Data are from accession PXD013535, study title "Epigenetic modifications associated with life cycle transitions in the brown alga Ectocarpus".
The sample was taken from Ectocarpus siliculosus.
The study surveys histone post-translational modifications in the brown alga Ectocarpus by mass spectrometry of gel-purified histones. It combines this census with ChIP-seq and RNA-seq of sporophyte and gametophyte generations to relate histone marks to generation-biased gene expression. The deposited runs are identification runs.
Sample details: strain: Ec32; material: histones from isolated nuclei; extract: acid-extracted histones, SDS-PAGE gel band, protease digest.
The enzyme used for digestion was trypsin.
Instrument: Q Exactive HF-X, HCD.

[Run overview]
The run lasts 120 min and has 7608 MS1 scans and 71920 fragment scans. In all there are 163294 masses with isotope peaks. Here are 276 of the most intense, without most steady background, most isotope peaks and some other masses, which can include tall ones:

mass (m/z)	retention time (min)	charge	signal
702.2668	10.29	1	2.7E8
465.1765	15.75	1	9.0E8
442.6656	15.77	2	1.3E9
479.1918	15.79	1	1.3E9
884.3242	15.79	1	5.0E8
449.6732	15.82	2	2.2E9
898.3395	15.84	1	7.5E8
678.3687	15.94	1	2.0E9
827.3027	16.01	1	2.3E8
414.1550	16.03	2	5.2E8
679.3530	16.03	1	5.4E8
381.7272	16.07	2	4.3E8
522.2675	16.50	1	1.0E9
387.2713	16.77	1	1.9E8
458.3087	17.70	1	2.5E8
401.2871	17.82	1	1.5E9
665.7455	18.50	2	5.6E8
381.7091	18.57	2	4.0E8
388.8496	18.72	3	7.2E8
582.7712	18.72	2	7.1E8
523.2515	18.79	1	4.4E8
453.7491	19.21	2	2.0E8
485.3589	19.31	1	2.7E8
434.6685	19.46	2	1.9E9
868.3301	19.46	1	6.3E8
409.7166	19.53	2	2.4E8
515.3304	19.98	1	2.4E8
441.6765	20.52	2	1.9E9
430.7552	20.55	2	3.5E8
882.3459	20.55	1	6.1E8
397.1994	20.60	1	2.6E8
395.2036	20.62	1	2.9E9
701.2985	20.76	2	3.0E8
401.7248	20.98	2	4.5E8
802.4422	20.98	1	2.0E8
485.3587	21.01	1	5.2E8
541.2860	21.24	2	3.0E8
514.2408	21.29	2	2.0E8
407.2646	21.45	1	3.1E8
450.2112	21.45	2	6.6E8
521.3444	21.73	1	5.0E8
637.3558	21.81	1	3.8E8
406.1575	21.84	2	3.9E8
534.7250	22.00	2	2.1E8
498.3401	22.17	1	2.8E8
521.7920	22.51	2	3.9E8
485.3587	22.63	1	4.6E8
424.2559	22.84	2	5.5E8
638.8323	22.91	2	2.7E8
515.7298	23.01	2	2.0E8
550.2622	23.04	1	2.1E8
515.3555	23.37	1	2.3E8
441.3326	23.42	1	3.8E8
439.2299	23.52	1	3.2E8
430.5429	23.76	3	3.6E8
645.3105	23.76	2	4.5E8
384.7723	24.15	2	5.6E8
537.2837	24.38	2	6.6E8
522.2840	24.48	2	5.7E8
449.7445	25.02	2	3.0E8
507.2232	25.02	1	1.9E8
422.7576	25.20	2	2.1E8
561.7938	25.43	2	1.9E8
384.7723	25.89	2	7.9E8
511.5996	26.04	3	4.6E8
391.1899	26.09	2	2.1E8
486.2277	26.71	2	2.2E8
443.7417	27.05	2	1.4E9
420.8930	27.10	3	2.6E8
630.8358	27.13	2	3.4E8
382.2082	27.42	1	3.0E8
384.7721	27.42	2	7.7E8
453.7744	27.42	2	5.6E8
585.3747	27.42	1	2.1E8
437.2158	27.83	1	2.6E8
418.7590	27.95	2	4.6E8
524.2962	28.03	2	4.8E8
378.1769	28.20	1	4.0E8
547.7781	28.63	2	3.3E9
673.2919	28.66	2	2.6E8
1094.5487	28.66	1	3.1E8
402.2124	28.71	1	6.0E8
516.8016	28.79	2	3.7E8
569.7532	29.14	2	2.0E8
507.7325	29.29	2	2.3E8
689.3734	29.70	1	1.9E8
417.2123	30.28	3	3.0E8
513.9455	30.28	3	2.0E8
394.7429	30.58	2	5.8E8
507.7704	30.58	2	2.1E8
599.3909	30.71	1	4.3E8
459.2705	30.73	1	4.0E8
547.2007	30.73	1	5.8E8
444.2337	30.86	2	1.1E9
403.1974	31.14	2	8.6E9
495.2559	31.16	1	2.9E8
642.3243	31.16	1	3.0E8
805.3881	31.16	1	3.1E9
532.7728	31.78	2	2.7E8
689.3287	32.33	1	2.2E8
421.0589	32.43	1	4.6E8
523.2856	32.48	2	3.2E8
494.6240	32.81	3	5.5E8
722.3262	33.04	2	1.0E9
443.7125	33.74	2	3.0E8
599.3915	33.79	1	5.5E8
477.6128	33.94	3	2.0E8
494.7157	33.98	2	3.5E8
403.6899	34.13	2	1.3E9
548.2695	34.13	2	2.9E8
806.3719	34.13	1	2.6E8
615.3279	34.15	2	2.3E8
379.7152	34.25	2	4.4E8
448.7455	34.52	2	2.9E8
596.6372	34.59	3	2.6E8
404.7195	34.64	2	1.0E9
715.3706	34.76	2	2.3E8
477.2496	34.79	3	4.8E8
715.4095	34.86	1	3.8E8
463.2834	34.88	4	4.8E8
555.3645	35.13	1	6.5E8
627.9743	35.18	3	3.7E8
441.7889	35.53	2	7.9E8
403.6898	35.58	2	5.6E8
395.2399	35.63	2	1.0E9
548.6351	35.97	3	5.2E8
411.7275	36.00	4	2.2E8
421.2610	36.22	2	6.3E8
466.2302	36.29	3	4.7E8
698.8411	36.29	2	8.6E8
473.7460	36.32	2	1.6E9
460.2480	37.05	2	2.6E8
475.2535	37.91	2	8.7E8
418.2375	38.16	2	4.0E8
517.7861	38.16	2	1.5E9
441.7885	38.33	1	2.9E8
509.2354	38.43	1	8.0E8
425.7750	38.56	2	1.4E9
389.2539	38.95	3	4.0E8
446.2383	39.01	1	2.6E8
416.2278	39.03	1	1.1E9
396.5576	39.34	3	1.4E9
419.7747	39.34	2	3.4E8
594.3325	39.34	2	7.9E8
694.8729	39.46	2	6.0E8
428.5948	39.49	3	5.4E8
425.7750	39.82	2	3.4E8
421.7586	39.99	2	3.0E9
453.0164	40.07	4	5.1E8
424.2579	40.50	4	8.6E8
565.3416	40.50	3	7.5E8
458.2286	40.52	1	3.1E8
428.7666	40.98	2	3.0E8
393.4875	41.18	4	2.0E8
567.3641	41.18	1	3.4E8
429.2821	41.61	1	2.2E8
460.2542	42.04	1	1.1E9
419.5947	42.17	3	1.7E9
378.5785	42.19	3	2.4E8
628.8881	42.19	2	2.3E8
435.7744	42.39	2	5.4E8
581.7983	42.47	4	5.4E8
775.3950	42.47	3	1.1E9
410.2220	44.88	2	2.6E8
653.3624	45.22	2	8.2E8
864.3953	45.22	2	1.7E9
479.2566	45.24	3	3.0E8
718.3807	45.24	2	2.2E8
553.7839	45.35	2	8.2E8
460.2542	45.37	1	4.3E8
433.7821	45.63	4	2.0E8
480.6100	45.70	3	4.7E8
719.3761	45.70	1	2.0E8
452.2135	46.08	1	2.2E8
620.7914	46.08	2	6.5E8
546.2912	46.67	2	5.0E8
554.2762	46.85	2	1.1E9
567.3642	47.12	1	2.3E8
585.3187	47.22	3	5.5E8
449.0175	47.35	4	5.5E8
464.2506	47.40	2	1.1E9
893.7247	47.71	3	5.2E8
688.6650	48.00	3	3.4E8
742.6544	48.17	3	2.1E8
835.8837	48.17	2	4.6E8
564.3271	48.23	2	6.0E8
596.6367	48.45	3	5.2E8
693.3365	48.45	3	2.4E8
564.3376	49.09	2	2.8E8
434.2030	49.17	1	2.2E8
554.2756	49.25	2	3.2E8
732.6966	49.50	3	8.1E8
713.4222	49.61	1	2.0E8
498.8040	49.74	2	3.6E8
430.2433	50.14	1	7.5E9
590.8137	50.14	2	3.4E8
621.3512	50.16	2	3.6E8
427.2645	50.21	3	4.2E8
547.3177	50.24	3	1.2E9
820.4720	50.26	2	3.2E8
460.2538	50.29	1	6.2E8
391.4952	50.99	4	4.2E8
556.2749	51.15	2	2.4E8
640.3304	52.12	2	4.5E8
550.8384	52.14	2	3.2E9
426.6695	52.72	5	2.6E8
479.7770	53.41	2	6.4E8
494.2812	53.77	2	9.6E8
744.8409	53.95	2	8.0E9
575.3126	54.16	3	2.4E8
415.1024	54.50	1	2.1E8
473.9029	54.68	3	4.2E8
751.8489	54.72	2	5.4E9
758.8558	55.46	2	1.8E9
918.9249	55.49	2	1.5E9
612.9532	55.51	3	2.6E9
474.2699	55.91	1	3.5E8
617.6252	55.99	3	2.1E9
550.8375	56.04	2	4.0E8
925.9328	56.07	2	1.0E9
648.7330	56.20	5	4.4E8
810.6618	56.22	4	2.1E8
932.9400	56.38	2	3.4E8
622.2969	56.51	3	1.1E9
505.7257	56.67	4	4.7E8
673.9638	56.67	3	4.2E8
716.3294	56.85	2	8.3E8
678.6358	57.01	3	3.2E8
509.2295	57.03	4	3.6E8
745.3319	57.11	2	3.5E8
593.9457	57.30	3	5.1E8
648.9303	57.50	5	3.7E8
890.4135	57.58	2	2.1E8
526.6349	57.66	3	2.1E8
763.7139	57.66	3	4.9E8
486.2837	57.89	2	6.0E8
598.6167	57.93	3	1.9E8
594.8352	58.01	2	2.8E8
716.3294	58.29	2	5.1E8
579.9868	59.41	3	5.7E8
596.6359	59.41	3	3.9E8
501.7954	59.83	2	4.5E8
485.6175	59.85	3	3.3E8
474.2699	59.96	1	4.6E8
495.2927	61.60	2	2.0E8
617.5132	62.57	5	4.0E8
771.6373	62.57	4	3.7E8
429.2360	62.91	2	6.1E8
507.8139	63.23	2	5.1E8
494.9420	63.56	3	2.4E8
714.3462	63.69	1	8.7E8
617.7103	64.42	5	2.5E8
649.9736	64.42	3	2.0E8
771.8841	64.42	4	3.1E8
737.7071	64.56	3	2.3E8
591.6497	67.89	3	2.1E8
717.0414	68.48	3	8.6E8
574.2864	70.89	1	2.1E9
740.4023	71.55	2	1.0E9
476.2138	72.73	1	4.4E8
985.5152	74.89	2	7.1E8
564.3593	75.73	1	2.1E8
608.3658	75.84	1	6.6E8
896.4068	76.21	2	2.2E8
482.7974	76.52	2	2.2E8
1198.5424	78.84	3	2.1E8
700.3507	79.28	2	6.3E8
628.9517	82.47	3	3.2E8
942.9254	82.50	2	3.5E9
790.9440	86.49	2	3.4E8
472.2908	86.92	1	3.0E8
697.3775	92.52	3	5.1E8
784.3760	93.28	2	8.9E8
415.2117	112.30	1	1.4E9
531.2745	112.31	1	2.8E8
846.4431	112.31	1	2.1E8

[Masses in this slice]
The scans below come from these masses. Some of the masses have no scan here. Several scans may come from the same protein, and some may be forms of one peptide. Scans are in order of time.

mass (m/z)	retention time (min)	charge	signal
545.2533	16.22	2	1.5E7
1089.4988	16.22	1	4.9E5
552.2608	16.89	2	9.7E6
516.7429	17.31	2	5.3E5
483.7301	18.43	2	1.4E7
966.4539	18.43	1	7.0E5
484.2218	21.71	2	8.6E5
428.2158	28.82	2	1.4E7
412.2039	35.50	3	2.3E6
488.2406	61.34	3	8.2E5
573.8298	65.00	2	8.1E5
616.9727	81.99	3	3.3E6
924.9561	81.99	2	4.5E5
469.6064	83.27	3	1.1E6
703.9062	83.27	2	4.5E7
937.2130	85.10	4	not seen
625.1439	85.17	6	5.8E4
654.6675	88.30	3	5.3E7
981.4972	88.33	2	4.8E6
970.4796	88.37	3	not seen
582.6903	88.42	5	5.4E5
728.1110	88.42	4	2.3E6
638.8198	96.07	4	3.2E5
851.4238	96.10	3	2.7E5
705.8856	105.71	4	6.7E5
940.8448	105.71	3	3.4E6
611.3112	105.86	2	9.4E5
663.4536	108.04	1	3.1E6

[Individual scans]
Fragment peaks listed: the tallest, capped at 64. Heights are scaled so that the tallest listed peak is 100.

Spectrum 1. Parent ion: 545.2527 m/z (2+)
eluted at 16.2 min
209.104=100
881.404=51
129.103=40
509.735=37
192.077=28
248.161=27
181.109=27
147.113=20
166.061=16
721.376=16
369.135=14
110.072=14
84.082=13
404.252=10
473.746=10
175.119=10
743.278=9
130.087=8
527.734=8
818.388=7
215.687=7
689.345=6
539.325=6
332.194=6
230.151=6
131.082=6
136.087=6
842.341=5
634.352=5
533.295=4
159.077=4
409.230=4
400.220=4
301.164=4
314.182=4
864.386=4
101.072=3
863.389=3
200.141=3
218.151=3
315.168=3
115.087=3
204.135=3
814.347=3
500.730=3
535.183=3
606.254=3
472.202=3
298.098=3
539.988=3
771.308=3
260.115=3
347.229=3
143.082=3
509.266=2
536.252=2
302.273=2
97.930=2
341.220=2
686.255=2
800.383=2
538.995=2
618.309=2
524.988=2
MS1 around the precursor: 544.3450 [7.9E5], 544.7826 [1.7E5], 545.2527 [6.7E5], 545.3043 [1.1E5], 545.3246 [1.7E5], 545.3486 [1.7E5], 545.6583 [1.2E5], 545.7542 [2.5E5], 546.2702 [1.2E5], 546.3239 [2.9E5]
Rank 1: AHC(cam)STEGVTK (almost certain)
Fragment annotation: y1 147.113; y2 248.161; y3 347.229; y4 404.252; y5 533.295; y7 721.376; y8 881.404; y9++ 509.735; b2 209.104; b3 369.135; b6 686.255; b7 743.278; b8 842.341; b9++ 472.202; y1-H2O 129.103; y1-NH3 130.087; y2-H2O 230.151; y8-H2O 863.389; y8-NH3 864.386; y9-H2O++ 500.730; a2 181.109; a8 814.347; p-H2O++ 536.252; internal HC(cam) 298.098; imm K-NH3 84.082; imm H 110.072
Another precursor seems to contribute: AAKEAEEAAAK [z=2] - b2 143.082; y2 218.151; b4 400.220; y6 618.309; y7 689.345; b8 800.383; y8 818.388

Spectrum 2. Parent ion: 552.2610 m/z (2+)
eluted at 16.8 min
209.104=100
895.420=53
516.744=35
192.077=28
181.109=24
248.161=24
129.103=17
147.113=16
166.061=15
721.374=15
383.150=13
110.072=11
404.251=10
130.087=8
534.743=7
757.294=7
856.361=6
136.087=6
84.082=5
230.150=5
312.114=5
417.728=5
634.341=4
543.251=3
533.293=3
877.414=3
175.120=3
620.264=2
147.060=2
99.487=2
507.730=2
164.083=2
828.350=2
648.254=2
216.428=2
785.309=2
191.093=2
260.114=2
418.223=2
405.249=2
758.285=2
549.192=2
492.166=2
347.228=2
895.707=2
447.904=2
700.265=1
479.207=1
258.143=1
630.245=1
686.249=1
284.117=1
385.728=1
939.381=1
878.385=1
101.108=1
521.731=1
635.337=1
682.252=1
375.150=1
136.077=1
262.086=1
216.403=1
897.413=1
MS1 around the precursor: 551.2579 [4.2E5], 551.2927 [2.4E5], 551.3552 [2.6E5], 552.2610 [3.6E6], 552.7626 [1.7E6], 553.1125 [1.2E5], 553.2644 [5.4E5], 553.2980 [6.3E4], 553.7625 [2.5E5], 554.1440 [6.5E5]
Against scan 1, the neutral mass is about 14.02 Da heavier. The peaks in common include scan 1's b2, y1, y2, y3, y4, y5 and y7. Shifted by that mass, divided by the ion's charge: scan 1's b3 to 383.150, b7 to 757.294, b8 to 856.361, b9++ to 479.207, y8 to 895.420.
Rank 1: AHC(pam)STEGVTK (highly likely)
Fragment annotation: y1 147.113; y2 248.161; y3 347.228; y4 404.251; y5 533.293; y6 634.341; y7 721.374; y8 895.420; y9++ 516.744; b2 209.104; b3 383.150; b7 757.294; b8 856.361; b9++ 479.207; y1-H2O 129.103; y1-NH3 130.087; y2-H2O 230.150; y5-H2O++ 258.143; y8-H2O 877.414; y8-NH3 878.385; b2-H2O 191.093; a2 181.109; p-H2O++ 543.251; internal C(pam)S 262.086; internal HC(pam)-CO 284.117; internal HC(pam) 312.114; internal STEG 375.150; imm K-NH3 84.082; imm K 101.108; imm H 110.072

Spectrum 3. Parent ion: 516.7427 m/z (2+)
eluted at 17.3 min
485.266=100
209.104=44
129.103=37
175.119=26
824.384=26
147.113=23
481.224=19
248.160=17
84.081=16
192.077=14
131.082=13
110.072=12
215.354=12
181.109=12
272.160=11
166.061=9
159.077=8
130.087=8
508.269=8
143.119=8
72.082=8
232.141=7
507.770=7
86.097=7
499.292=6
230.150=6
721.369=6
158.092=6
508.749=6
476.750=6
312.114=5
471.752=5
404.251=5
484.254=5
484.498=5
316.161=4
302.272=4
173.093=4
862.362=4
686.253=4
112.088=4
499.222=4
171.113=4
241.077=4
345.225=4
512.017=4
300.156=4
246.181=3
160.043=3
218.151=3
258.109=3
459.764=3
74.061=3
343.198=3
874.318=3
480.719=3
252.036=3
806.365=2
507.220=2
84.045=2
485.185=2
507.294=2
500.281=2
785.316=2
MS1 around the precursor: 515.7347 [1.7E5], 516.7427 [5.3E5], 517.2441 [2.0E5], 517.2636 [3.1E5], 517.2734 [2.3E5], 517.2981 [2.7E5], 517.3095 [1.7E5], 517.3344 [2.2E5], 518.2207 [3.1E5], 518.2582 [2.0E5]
Relative to scan 1, this peptide measures about 57.02 Da lighter. The peaks in common include scan 1's b2, y1, y2, y4 and y7. Moved by the same mass, divided by the ion's charge: that scan's b3 to 312.114, b7 to 686.253, b8 to 785.316, y8 to 824.384, y9++ to 481.224.
Rank 1: AHCSTEGVTK (almost certain)
Fragment annotation: y1 147.113; y2 248.160; y4 404.251; y7 721.369; y8 824.384; y9++ 481.224; b2 209.104; b3 312.114; b7 686.253; b8 785.316; y1-H2O 129.103; y1-NH3 130.087; y2-H2O 230.150; y8-H2O 806.365; a2 181.109; imm V 72.082; imm T 74.061; imm E-H2O 84.045; imm K-NH3 84.081; imm H 110.072

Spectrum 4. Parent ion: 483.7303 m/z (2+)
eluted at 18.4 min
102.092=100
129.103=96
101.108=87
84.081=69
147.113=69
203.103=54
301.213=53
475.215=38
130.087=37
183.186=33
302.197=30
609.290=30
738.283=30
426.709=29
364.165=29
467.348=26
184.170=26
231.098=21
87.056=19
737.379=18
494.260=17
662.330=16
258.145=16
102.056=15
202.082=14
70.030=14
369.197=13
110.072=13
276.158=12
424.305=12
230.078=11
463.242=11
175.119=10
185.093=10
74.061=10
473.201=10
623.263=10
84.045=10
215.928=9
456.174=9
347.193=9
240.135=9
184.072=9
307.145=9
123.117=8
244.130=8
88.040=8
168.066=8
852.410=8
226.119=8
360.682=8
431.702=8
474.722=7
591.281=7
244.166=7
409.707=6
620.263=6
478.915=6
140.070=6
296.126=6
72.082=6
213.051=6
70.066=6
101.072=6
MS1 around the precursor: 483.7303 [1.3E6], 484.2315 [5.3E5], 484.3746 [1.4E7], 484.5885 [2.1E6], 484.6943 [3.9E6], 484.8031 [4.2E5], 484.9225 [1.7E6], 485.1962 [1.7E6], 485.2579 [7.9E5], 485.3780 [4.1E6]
Rank 1: NDKDFAEK (almost certain)
Fragment annotation: y1 147.113; y2 276.158; y3 347.193; y4 494.260; y5 609.290; y6 737.379; y6++ 369.197; y7 852.410; y7++ 426.709; b2 230.078; b4 473.201; b5 620.263; y1-H2O 129.103; y1-NH3 130.087; y2-H2O 258.145; y5-H2O 591.281; y6-NH3++ 360.682; b2-NH3 213.051; b4-NH3 456.174; a1 87.056; a2 202.082; p-H2O++ 474.722; p-NH3++ 475.215; imm E-H2O 84.045; imm K-NH3 84.081; imm D 88.040; imm K 101.108; imm E 102.056

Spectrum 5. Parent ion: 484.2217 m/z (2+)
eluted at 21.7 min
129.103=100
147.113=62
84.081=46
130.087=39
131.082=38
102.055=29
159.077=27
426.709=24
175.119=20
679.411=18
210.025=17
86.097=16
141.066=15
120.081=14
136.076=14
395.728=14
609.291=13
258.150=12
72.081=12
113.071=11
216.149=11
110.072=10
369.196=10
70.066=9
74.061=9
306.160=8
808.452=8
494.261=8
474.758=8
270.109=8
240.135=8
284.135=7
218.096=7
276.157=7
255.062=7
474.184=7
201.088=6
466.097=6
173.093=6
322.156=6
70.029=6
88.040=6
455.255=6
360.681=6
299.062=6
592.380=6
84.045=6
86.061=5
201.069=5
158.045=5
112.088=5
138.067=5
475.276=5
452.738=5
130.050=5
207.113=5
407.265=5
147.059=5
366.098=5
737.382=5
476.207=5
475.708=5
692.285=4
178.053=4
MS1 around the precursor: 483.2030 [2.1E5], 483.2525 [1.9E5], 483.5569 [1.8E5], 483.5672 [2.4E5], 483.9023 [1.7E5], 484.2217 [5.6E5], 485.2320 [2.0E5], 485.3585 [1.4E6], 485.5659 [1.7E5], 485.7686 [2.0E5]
Compared with scan 4, the neutral mass is about 0.98 Da heavier. Shared peaks include that scan's y1, y2, y4, y5, y6, y6++ and y7++. Shifted by that mass: scan 4's b4 to 474.184.
Rank 1: N(deam)DKDFAEK (almost certain)
Fragment annotation: y1 147.113; y2 276.157; y4 494.261; y5 609.291; y6 737.382; y6++ 369.196; y7++ 426.709; b4 474.184; b6 692.285; y1-H2O 129.103; y1-NH3 130.087; y6-NH3++ 360.681; a1 88.040; p-NH3++ 475.708; imm E-H2O 84.045; imm K-NH3 84.081; imm E 102.055; imm F 120.081; p-NH3++ isotope 476.207

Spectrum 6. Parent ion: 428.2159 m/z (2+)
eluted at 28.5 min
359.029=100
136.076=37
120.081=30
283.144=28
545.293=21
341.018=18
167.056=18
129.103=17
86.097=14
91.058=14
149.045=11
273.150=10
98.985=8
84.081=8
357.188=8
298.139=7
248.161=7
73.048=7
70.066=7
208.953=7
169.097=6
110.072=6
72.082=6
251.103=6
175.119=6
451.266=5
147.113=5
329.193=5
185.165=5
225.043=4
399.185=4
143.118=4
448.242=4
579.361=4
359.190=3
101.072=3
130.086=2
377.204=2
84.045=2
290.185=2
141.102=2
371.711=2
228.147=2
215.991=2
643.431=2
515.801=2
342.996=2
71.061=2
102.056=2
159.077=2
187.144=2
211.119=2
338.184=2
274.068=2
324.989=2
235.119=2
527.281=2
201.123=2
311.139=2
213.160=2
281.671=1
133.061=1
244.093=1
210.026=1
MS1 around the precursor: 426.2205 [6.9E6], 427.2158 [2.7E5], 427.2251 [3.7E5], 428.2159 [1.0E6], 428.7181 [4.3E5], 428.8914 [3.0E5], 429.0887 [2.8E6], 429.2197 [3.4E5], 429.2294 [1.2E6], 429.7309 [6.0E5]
Rank 1: FYPAETK (almost certain)
Fragment annotation: y1 147.113; y2 248.161; y3 377.204; y4 448.242; y5 545.293; y5++ 273.150; b2 311.139; y1-H2O 129.103; y1-NH3 130.086; y3-H2O 359.190; y5-H2O 527.281; a2 283.144; internal PAE 298.139; internal PAET 399.185; imm P 70.066; imm E-H2O 84.045; imm K-NH3 84.081; imm E 102.056; imm F 120.081; imm Y 136.076

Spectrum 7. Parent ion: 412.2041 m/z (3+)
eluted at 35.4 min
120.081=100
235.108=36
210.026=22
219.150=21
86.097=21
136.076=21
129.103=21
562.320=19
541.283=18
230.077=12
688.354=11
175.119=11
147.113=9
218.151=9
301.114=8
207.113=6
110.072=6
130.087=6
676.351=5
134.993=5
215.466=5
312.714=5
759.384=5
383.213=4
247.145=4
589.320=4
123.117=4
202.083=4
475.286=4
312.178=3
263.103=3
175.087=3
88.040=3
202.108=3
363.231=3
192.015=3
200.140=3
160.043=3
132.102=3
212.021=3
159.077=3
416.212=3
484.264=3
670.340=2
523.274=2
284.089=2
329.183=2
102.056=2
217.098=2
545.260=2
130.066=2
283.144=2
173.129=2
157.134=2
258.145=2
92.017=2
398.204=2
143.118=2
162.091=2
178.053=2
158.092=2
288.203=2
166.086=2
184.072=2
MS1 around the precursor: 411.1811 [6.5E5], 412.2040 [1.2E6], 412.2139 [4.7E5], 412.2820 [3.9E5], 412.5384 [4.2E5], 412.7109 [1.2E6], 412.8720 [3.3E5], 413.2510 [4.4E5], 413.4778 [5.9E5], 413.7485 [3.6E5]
Rank 1: FVNDAFGTAHR (almost certain)
Fragment annotation: y1 175.119; y2 312.178; y3 383.213; y4 484.264; y5 541.283; y6 688.354; y7 759.384; b2 247.145; y1-NH3 158.092; y5-H2O 523.274; y6-H2O 670.340; a2 219.150; internal NDA 301.114; imm D 88.040; imm H 110.072; imm F 120.081

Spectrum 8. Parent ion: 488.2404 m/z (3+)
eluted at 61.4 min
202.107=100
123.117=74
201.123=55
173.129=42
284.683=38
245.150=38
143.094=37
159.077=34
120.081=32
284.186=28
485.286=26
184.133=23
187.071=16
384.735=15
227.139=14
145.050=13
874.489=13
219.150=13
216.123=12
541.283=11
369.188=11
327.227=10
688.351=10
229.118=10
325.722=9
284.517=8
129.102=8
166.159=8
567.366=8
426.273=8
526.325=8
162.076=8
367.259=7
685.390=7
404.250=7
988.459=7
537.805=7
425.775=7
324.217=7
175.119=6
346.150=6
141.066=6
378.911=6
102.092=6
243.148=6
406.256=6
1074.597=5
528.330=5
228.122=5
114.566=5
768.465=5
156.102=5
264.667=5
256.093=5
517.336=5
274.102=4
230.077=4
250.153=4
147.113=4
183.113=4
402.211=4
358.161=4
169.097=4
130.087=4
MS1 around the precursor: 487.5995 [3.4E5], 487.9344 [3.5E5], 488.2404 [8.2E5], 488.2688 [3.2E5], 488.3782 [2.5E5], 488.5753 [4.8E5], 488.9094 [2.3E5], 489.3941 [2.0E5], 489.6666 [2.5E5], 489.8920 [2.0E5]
Relative to scan 7, the neutral mass is about 228.11 Da heavier. Shared peaks include scan 7's y1, y5 and y6.
Rank 1: DLFVNDAFGTAHR (about even)
Fragment annotation: y1 175.119; y5 541.283; y6 688.351; y9 988.459; b2 229.118; a2 201.123; imm F 120.081

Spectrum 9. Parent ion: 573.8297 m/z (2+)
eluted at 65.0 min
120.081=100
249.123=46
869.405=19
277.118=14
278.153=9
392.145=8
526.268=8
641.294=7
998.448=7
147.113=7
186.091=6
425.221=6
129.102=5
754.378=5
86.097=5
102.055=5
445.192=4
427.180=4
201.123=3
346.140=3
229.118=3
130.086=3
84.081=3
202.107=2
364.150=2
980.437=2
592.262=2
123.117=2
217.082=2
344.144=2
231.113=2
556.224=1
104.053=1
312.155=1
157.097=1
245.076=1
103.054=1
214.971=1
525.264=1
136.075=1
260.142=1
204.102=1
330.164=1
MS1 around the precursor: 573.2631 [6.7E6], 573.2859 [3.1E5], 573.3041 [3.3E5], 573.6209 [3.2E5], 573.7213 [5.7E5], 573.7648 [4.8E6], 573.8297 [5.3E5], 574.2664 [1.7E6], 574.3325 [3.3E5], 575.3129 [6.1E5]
Rank 1: no confident match

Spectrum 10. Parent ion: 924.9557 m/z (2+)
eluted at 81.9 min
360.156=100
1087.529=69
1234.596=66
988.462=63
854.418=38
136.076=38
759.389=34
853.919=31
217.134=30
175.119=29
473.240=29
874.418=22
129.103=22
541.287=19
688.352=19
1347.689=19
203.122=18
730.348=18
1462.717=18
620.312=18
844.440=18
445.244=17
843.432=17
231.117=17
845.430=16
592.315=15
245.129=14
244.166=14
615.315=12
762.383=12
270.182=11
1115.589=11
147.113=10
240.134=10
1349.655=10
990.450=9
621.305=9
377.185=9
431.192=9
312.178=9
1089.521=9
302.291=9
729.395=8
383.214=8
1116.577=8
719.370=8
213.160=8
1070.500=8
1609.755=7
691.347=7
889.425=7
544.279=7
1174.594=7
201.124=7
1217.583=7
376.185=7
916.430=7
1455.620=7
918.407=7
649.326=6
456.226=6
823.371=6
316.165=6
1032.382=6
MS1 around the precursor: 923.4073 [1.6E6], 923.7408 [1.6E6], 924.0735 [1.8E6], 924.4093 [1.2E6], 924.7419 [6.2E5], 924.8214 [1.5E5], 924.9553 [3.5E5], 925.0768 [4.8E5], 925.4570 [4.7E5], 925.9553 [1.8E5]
Relative to scan 7, this peptide measures about 614.31 Da heavier. The peaks in common include that scan's y1, y2, y3, y5, y6 and y7.
Rank 1: AAPFDLFVNDAFGTAHR (almost certain)
Fragment annotation: y1 175.119; y2 312.178; y3 383.214; y5 541.287; y6 688.352; y7 759.389; y8 874.418; y9 988.462; y10 1087.529; y11 1234.596; y12 1347.689; y13 1462.717; y15++ 853.919; b3 240.134; b6 615.315; b7 762.383; y10-NH3 1070.500; y11-NH3 1217.583; b8-H2O 843.432; internal PF-CO 217.134; internal PF 245.129; internal APF 316.165; internal PFD 360.156; internal FDL 376.185; internal AFGT 377.185; internal APFD 431.192; internal PFDL 473.240; internal PFDLF 620.312; b8-H2O isotope 844.440; y15++ isotope 854.418

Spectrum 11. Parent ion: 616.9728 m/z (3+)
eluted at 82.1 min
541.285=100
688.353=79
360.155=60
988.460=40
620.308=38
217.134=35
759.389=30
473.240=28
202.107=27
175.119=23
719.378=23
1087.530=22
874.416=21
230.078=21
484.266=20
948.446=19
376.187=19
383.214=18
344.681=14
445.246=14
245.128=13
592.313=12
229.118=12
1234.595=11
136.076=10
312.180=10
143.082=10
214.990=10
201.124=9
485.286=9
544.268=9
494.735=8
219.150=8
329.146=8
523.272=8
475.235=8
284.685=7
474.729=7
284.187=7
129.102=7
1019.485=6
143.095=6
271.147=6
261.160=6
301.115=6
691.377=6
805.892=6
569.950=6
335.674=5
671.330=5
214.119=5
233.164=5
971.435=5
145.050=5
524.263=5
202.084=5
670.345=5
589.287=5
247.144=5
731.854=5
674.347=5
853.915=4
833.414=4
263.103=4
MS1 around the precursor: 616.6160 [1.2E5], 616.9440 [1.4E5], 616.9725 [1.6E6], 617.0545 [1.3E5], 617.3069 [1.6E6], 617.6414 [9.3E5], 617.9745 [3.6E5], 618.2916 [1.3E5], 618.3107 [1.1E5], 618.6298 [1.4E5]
The same neutral mass as scan 10, at another charge and at about the same time. Shared peaks include that scan's y5, y6, y7, y8, y9, y10, y11 and y15++.
Rank 1: AAPFDLFVNDAFGTAHR (almost certain)
Fragment annotation: y1 175.119; y2 312.180; y3 383.214; y4 484.266; y5 541.285; y5++ 271.147; y6 688.353; y6++ 344.681; y7 759.389; y8 874.416; y9 988.460; y9++ 494.735; y10 1087.530; y10++ 544.268; y11 1234.595; y12++ 674.347; y13++ 731.854; y15++ 853.915; b2 143.082; y5-H2O 523.272; y5-NH3 524.263; y6-H2O 670.345; y6-NH3 671.330; y6-H2O++ 335.674; y9-NH3 971.435; internal DL-CO 201.124; internal ND-CO 202.084; internal VN 214.119; internal PF-CO 217.134; internal FV-CO 219.150; internal DL 229.118; internal ND 230.078; internal LF-CO 233.164; internal PF 245.128; internal FV 247.144; internal LF 261.160; internal FD 263.103; internal NDA 301.115; internal VND 329.146; internal PFD 360.155; internal FDL 376.187; internal PFDL 473.240; internal PFDLF 620.308; internal PFDLFV 719.378

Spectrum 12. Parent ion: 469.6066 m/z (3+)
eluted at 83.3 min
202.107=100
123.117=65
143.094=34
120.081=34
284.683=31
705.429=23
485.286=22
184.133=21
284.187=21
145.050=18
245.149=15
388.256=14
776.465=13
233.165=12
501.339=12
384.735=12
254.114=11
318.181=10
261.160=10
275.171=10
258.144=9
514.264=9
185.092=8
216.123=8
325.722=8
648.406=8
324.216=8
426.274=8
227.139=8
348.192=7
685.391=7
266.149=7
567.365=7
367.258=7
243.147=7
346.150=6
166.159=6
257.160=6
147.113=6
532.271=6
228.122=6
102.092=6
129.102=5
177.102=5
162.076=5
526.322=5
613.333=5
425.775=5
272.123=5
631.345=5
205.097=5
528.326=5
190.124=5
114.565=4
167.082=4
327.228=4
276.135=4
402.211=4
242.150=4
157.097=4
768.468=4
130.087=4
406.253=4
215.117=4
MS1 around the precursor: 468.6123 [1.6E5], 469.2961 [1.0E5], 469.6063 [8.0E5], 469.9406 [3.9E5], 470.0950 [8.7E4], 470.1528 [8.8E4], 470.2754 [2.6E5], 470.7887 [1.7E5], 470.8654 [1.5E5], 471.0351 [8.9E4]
Rank 1: FLSPSVAGFLLQK (almost certain)
Fragment annotation: y1 147.113; y2 275.171; y3 388.256; y4 501.339; y5 648.406; y6 705.429; y7 776.465; b2 261.160; b3 348.192; b5 532.271; b6 631.345; y1-H2O 129.102; y1-NH3 130.087; y2-H2O 257.160; y2-NH3 258.144; b2-H2O 243.147; b5-H2O 514.264; b6-H2O 613.333; a2 233.165; internal SPS-H2O 254.114; internal SPS 272.123; internal AGF 276.135; internal GFL 318.181; imm F 120.081

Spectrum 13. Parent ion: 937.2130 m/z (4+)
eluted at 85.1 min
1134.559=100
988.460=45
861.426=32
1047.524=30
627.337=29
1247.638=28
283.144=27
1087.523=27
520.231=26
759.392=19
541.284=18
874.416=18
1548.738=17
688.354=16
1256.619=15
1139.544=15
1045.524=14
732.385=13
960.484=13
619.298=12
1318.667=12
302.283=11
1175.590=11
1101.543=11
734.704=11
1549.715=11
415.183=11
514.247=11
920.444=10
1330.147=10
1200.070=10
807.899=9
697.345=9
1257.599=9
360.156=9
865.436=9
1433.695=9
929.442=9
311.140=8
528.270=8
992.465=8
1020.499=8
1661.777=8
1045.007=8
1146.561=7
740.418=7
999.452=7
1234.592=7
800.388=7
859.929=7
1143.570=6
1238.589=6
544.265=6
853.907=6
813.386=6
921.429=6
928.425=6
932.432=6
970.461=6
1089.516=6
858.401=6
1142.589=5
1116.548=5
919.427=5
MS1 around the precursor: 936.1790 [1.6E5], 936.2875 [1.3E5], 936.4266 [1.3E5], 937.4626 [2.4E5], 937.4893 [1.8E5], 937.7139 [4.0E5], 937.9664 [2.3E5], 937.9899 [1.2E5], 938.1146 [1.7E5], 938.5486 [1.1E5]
Compared with scan 10, the neutral mass is about 1896.93 Da heavier. Shared peaks include scan 10's y5, y6, y7, y8, y9, y10, y11 and y15++.
Rank 1: FYPAETKNDKDFAEKLAAPFDLFVNDAFGTAHR (highly likely)
Fragment annotation: y5 541.284; y6 688.354; y7 759.392; y8 874.416; y9 988.460; y10 1087.523; y10++ 544.265; y11 1234.592; y15++ 853.907; y26+++ 970.461; b2 311.140; b18++ 1020.499; b20++ 1142.589; b21++ 1200.070; b21+++ 800.388; b22++ 1256.619; b23++ 1330.147; y20-NH3++ 1101.543; b22-H2O++ 1247.638; a2 283.144; internal PFD 360.156

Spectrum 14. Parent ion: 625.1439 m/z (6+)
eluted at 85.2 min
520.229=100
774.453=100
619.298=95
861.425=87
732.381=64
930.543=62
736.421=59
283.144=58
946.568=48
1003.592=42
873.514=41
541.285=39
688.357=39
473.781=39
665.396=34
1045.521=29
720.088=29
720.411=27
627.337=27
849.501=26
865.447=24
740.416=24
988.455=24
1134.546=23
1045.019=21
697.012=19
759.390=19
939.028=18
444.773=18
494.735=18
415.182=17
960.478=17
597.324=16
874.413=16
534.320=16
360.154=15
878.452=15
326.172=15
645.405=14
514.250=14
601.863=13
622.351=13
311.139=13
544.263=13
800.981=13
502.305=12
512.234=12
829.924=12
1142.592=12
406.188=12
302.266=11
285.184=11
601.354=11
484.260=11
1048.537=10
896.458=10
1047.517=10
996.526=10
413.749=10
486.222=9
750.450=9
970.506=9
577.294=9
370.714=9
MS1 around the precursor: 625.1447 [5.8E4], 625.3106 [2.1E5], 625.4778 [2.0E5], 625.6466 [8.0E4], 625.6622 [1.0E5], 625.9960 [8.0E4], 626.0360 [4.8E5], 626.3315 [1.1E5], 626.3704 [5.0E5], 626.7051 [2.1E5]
The same neutral mass as scan 13, at another charge and at about the same time. The peaks in common include scan 13's b2, y5, y6, y7, y8, y9 and y10++.
Rank 1: FYPAETKNDKDFAEKLAAPFDLFVNDAFGTAHR (highly likely)
Fragment annotation: y4 484.260; y5 541.285; y6 688.357; y7 759.390; y8 874.413; y9 988.455; y9++ 494.735; y10++ 544.263; b2 311.139; b12+++ 486.222; a2 283.144
Another precursor seems to contribute: LRVLYEVGPIAYLIEK [z=3] - b5 645.405; y6 736.421; b6 774.453; y7 849.501; b7 873.514; b8 930.543

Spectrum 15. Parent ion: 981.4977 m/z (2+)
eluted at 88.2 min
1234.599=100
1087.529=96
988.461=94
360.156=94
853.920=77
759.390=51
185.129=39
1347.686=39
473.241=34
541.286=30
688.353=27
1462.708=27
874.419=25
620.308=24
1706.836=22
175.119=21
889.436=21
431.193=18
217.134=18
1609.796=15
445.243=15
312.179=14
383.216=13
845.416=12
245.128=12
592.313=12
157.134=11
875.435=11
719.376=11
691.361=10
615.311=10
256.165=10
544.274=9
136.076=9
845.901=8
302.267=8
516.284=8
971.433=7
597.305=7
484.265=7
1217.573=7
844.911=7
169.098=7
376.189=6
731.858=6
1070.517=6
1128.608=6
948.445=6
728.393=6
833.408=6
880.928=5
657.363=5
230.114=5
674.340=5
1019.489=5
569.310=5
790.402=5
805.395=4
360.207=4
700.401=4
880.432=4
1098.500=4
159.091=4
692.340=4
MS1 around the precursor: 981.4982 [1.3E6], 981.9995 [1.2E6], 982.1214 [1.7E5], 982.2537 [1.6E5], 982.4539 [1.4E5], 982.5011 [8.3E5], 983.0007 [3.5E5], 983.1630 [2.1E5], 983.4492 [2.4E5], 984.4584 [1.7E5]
Against scan 10, the neutral mass is about 113.08 Da heavier. Shared peaks include scan 10's y7, y8, y9, y10, y11, y12, y13 and y15++. Shifted by that mass: scan 10's b6 to 728.393 (b7 here).
Rank 1: LAAPFDLFVNDAFGTAHR (almost certain)
Fragment annotation: y1 175.119; y2 312.179; y3 383.216; y4 484.265; y5 541.286; y6 688.353; y7 759.390; y8 874.419; y9 988.461; y10 1087.529; y10++ 544.274; y11 1234.599; y12 1347.686; y12++ 674.340; y13 1462.708; y13++ 731.858; y14 1609.796; y14++ 805.395; y15 1706.836; y15++ 853.920; y16++ 889.436; b2 185.129; b3 256.165; b6 615.311; b7 728.393; y9-NH3 971.433; y11-NH3 1217.573; y15-H2O++ 844.911; y15-NH3++ 845.416; y16-H2O++ 880.432; y16-NH3++ 880.928; b6-H2O 597.305; a2 157.134; a7 700.401; internal AP 169.098; internal PF-CO 217.134; internal GTA 230.114; internal PF 245.128; internal PFD 360.156; internal FDL 376.189; internal APFD 431.193; internal PFDL 473.241; internal PFDLF 620.308; internal PFDLFV 719.376

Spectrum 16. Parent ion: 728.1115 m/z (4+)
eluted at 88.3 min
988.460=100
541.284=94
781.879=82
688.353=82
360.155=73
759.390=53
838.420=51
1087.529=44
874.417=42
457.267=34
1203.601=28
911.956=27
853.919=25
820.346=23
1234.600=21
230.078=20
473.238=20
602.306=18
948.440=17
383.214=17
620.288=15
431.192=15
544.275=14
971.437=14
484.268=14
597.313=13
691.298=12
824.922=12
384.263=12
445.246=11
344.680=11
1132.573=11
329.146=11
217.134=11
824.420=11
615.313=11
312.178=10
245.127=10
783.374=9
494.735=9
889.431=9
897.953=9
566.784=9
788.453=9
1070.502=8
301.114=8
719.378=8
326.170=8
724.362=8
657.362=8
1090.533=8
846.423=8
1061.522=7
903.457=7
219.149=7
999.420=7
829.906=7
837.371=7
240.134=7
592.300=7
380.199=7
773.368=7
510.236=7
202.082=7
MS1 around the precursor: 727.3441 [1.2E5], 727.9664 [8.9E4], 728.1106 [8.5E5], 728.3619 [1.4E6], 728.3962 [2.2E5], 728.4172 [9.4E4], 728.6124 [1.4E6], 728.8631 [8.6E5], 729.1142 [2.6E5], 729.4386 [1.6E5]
Compared with scan 14, the neutral mass is about 836.40 Da lighter. Recurring here: that scan's y4, y5, y6, y7, y8, y9 and y9++.
Rank 1: NDKDFAEKLAAPFDLFVNDAFGTAHR (almost certain)
Fragment annotation: y2 312.178; y3 383.214; y4 484.268; y5 541.284; y6 688.353; y6++ 344.680; y7 759.390; y7++ 380.199; y8 874.417; y9 988.460; y9++ 494.735; y10 1087.529; y11 1234.600; y15++ 853.919; y16++ 889.431; b2 230.078; b6 691.298; b7 820.346; b8 948.440; b9 1061.522; b10 1132.573; b10++ 566.784; b11 1203.601; b11++ 602.306; b13++ 724.362; b14++ 781.879; b15++ 838.420; b16++ 911.956; y9-NH3 971.437; y10-NH3 1070.502; b14-NH3++ 773.368; b15-NH3++ 829.906; a2 202.082; internal PF-CO 217.134; internal AAP 240.134; internal PF 245.127; internal NDA 301.114; internal VND 329.146; internal PFD 360.155; internal KLAA 384.263; internal APFD 431.192; internal PFDL 473.238; internal PFDLFV 719.378

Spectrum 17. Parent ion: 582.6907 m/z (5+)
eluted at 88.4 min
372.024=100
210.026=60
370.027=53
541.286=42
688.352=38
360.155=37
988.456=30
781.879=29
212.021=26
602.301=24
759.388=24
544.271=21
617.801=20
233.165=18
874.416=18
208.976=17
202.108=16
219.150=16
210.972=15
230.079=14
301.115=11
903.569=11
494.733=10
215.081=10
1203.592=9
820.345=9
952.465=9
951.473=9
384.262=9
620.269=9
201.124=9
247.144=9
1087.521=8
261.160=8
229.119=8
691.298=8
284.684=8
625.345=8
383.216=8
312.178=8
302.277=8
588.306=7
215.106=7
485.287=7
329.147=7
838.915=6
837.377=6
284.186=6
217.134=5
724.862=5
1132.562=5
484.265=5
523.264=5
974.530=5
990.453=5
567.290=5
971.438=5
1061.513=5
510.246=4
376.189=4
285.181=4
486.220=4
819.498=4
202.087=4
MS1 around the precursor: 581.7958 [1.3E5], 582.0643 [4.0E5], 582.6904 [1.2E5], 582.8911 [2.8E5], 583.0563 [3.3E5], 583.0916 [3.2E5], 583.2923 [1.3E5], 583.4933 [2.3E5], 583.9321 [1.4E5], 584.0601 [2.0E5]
The same neutral mass as scan 16, in a different charge state and at about the same time. Recurring here: scan 16's y4, y5, y6, y7, y8, y9, y9++ and y10.
Rank 1: NDKDFAEKLAAPFDLFVNDAFGTAHR (almost certain)
Fragment annotation: y2 312.178; y3 383.216; y4 484.265; y5 541.286; y6 688.352; y7 759.388; y8 874.416; y9 988.456; y9++ 494.733; y10 1087.521; y10++ 544.271; y11++ 617.801; b2 230.079; b5 620.269; b6 691.298; b7 820.345; b9 1061.513; b10 1132.562; b11 1203.592; b11++ 602.301; b14++ 781.879; y5-H2O 523.264; y9-NH3 971.438; y9-NH3++ 486.220; b17-H2O++ 952.465; internal NDA 301.115; internal VND 329.147; internal PFD 360.155; internal FDL 376.189; internal KLAA 384.262

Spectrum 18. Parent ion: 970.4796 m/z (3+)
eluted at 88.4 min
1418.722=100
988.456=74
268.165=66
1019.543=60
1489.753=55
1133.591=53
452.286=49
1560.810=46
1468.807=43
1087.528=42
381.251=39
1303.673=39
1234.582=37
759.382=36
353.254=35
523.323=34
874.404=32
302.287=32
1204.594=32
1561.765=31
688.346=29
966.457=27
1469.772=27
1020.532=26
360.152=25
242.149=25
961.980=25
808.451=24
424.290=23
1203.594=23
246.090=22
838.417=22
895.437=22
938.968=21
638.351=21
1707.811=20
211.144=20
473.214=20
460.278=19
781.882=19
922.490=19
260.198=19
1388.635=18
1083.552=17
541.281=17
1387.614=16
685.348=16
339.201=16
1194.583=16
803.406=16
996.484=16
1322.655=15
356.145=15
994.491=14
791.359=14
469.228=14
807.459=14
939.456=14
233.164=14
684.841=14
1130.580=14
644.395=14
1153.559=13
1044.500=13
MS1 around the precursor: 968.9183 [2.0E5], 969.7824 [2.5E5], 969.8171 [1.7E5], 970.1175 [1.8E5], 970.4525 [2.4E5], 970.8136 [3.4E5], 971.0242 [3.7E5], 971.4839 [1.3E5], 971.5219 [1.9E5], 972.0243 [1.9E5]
Same neutral mass as scan 16, in a different charge state and at about the same time. The peaks in common include scan 16's b15++, y5, y6, y7, y8, y9, y10 and y11.
Rank 1: NDKDFAEKLAAPFDLFVNDAFGTAHR (highly likely)
Fragment annotation: y5 541.281; y6 688.346; y7 759.382; y8 874.404; y9 988.456; y10 1087.528; y11 1234.582; b11 1203.594; b14++ 781.882; b15++ 838.417; b9-NH3 1044.500; b22-H2O++ 1204.594; internal PFD 360.152

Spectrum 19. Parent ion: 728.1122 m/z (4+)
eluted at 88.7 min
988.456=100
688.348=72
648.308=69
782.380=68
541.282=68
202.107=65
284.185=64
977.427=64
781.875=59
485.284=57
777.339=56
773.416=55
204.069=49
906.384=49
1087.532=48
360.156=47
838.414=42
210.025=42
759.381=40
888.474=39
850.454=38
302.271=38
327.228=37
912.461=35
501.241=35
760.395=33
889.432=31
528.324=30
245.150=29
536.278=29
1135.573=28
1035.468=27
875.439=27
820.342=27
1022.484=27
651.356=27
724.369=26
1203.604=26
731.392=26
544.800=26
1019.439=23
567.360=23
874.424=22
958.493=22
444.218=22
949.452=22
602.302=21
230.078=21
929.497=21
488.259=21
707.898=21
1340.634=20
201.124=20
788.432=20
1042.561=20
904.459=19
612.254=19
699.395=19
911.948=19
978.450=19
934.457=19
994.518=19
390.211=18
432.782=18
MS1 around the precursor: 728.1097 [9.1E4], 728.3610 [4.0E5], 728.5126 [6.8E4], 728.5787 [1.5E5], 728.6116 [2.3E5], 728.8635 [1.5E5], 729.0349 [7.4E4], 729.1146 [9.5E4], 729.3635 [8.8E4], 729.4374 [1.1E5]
The same neutral mass as scan 17, at another charge and at about the same time. The peaks in common include that scan's b11++, b14++, y5, y6, y7, y8, y9 and y10.
Rank 1: NDKDFAEKLAAPFDLFVNDAFGTAHR (almost certain)
Fragment annotation: y5 541.282; y6 688.348; y7 759.381; y8 874.424; y9 988.456; y10 1087.532; y16++ 889.432; b2 230.078; b7 820.342; b11 1203.604; b11++ 602.302; b13++ 724.369; b14++ 781.875; b15++ 838.414; b16++ 911.948; internal PFD 360.156; b14++ isotope 782.380

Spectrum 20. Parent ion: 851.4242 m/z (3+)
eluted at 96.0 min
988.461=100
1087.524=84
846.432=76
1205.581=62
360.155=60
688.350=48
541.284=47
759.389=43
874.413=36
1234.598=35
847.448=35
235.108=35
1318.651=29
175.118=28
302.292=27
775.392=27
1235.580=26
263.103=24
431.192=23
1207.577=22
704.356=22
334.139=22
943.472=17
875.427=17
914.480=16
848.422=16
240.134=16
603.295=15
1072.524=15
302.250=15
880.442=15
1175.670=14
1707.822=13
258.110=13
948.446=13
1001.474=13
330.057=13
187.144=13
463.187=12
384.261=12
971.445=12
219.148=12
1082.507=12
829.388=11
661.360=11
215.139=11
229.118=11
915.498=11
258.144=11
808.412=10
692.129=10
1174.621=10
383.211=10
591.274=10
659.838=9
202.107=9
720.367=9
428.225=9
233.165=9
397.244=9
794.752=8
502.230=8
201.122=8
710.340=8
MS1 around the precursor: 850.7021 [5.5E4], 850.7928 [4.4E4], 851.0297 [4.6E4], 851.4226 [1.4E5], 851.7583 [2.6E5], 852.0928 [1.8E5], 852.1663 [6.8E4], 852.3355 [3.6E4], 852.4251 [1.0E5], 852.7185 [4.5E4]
Compared with scan 16, the neutral mass is about 357.17 Da lighter. Recurring here: that scan's y3, y5, y6, y7, y8, y9, y10 and y11. Moved by the same mass: that scan's b6 to 334.139 (b3 here), b7 to 463.187 (b4 here), b8 to 591.274 (b5 here), b9 to 704.356 (b6 here), b10 to 775.392 (b7 here).
Rank 1: DFAEKLAAPFDLFVNDAFGTAHR (almost certain)
Fragment annotation: y1 175.118; y3 383.211; y5 541.284; y6 688.350; y7 759.389; y8 874.413; y9 988.461; y10 1087.524; y11 1234.598; b2 263.103; b3 334.139; b4 463.187; b5 591.274; b6 704.356; b7 775.392; b8 846.432; b9 943.472; b11 1205.581; b11++ 603.295; b12 1318.651; b12++ 659.838; y9-NH3 971.445; y16-H2O++ 880.442; a2 235.108; internal DL-CO 201.122; internal DL 229.118; internal AAP 240.134; internal EK 258.144; internal PFD 360.155; internal KLAA 384.261; internal APFD 431.192

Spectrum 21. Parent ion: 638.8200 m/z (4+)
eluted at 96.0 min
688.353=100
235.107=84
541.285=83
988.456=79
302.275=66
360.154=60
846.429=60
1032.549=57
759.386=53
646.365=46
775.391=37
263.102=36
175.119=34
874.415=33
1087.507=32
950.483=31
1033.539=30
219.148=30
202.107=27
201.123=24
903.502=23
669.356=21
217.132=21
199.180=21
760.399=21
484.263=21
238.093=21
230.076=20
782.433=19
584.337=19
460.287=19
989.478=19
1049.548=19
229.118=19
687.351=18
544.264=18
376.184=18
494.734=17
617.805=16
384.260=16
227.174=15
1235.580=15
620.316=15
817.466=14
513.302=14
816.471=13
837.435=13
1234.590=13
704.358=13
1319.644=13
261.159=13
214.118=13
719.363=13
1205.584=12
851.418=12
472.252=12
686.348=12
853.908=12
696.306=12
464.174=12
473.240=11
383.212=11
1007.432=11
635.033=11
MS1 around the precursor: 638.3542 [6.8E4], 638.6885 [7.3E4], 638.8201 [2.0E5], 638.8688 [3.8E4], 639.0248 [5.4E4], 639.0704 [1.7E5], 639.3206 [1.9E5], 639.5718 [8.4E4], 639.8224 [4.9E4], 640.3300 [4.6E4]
The same neutral mass as scan 20, at another charge and at about the same time. The peaks in common include that scan's y3, y5, y6, y7, y8, y9, y10 and y11.
Rank 1: DFAEKLAAPFDLFVNDAFGTAHR (almost certain)
Fragment annotation: y1 175.119; y3 383.212; y4 484.263; y5 541.285; y6 688.353; y7 759.386; y8 874.415; y9 988.456; y9++ 494.734; y10 1087.507; y10++ 544.264; y11 1234.590; y11++ 617.805; y15++ 853.908; b2 263.102; b6 704.358; b7 775.391; b8 846.429; b9++ 472.252; b11 1205.584; b6-H2O 686.348; a2 235.107; p+++ 851.418; internal DL-CO 201.123; internal VN 214.118; internal DL 229.118; internal ND 230.076; internal LF 261.159; internal PFD 360.154; internal FDL 376.184; internal KLAA 384.260; internal PFDL 473.240

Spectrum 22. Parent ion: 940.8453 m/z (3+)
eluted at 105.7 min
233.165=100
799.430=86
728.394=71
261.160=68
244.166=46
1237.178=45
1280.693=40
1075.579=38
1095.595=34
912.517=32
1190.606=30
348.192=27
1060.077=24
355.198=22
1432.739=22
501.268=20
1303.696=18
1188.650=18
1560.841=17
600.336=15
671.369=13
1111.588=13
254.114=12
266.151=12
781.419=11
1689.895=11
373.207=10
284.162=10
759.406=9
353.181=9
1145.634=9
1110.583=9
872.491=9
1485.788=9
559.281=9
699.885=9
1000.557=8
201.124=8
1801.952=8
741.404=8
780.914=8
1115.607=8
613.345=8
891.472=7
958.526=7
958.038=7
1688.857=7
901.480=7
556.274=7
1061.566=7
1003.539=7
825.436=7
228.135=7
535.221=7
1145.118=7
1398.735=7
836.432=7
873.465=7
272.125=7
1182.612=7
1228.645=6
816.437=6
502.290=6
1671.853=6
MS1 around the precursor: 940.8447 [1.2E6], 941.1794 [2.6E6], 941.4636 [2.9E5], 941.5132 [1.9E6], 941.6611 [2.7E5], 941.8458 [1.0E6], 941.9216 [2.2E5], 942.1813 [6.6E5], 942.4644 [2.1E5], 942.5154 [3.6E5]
Against scan 12, the neutral mass is about 1413.72 Da heavier. Recurring here: scan 12's b2 and b3. Shifted by that mass: scan 12's y1 to 1560.841 (y14 here), y2 to 1688.857 (y15 here), y3 to 1801.952 (y16 here).
Rank 1: FLSPSVAGFLLQKELDYLAGAVQEPK (almost certain)
Fragment annotation: y2 244.166; y3 373.207; y4 501.268; y5 600.336; y6 671.369; y7 728.394; y8 799.430; y9 912.517; y10 1075.579; y11 1190.606; y12 1303.696; y13 1432.739; y14 1560.841; y14++ 780.914; y15 1688.857; y16 1801.952; y16++ 901.480; y17++ 958.038; y19++ 1060.077; y20++ 1095.595; y21++ 1145.118; y22++ 1188.650; y23++ 1237.178; y24++ 1280.693; b2 261.160; b3 348.192; b8 759.406; b16++ 873.465; y3-H2O 355.198; y8-H2O 781.419; y15-NH3 1671.853; y15-NH3++ 836.432; y23-NH3++ 1228.645; b6-H2O 613.345; b8-H2O 741.404; a2 233.165; internal LS 201.124; internal VQ 228.135; internal SPS-H2O 254.114; internal PSV-H2O 266.151; internal SPS 272.125; internal PSV 284.162

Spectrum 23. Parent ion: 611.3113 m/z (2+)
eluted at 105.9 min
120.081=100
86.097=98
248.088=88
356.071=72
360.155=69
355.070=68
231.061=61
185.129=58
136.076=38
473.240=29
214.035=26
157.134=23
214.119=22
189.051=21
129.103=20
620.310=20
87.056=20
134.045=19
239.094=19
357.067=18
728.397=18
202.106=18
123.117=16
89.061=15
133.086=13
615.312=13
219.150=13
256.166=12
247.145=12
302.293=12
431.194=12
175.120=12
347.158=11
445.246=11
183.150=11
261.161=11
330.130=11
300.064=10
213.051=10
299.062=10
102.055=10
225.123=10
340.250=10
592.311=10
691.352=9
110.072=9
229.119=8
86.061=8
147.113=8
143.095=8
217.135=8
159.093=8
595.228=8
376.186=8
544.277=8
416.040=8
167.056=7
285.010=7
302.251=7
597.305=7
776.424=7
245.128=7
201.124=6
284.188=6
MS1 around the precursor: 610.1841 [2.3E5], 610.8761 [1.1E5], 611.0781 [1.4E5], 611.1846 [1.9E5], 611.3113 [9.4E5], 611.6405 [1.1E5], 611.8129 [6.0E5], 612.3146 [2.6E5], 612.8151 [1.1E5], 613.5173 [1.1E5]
Relative to scan 15, this peptide measures about 740.37 Da lighter. Shared peaks include scan 15's b2, b3, b6 and b7. Moved by the same mass: scan 15's y8 to 134.045 (y1 here), y9 to 248.088 (y2 here), y10 to 347.158 (y3 here).
Rank 1: LAAPFDLFVND (almost certain)
Fragment annotation: y1 134.045; y2 248.088; y3 347.158; b2 185.129; b3 256.166; b6 615.312; b7 728.397; y2-NH3 231.061; y3-NH3 330.130; b6-H2O 597.305; a2 157.134; internal PFD 360.155; internal FDL 376.186; internal APFD 431.194; internal PFDL 473.240; internal PFDLF 620.310; imm L/I 86.097; imm N 87.056; imm F 120.081

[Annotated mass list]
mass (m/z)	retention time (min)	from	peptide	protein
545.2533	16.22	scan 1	AHC(cam)STEGVTK	Phosphoglycerate kinase (D8LFP9)
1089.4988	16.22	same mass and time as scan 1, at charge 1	AHC(cam)STEGVTK	Phosphoglycerate kinase (D8LFP9)
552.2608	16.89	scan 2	AHC(pam)STEGVTK	Phosphoglycerate kinase (D8LFP9)
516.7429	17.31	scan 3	AHCSTEGVTK	Phosphoglycerate kinase (D8LFP9)
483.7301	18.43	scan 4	NDKDFAEK	Phosphoglycerate kinase (D8LFP9)
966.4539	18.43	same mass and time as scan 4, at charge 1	NDKDFAEK	Phosphoglycerate kinase (D8LFP9)
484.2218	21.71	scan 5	N(deam)DKDFAEK	Phosphoglycerate kinase (D8LFP9)
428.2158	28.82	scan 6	FYPAETK	Phosphoglycerate kinase (D8LFP9)
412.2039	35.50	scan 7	FVNDAFGTAHR	Phosphoglycerate kinase (D8LFP9)
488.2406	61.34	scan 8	DLFVNDAFGTAHR (uncertain)	Phosphoglycerate kinase (D8LFP9), if the peptide is right
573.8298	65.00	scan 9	unknown	-
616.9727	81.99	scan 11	AAPFDLFVNDAFGTAHR	Phosphoglycerate kinase (D8LFP9)
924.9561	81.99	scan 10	AAPFDLFVNDAFGTAHR	Phosphoglycerate kinase (D8LFP9)
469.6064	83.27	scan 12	FLSPSVAGFLLQK	Phosphoglycerate kinase (D8LFP9)
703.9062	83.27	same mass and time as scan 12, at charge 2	FLSPSVAGFLLQK	Phosphoglycerate kinase (D8LFP9)
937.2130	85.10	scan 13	FYPAETKNDKDFAEKLAAPFDLFVNDAFGTAHR	Phosphoglycerate kinase (D8LFP9)
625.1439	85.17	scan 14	FYPAETKNDKDFAEKLAAPFDLFVNDAFGTAHR	Phosphoglycerate kinase (D8LFP9)
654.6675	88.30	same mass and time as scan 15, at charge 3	LAAPFDLFVNDAFGTAHR	Phosphoglycerate kinase (D8LFP9)
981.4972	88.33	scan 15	LAAPFDLFVNDAFGTAHR	Phosphoglycerate kinase (D8LFP9)
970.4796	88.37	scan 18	NDKDFAEKLAAPFDLFVNDAFGTAHR	Phosphoglycerate kinase (D8LFP9)
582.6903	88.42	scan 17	NDKDFAEKLAAPFDLFVNDAFGTAHR	Phosphoglycerate kinase (D8LFP9)
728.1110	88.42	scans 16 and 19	NDKDFAEKLAAPFDLFVNDAFGTAHR	Phosphoglycerate kinase (D8LFP9)
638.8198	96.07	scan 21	DFAEKLAAPFDLFVNDAFGTAHR	Phosphoglycerate kinase (D8LFP9)
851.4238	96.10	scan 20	DFAEKLAAPFDLFVNDAFGTAHR	Phosphoglycerate kinase (D8LFP9)
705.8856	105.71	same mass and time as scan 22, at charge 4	FLSPSVAGFLLQKELDYLAGAVQEPK	Phosphoglycerate kinase (D8LFP9)
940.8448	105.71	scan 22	FLSPSVAGFLLQKELDYLAGAVQEPK	Phosphoglycerate kinase (D8LFP9)
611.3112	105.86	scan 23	LAAPFDLFVND	Phosphoglycerate kinase (D8LFP9)
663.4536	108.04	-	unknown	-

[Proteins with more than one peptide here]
- Scans 1, 2, 3, 4, 5, 6, 7, 10, 11, 12, 13, 14, 15, 16, 17, 18, 19, 20, 21, 22 and 23: 12 peptides of Phosphoglycerate kinase (Esi_0151_0005, D8LFP9). These scans cover residues 166-234 of its 444 residues. Scan 8 may belong here too.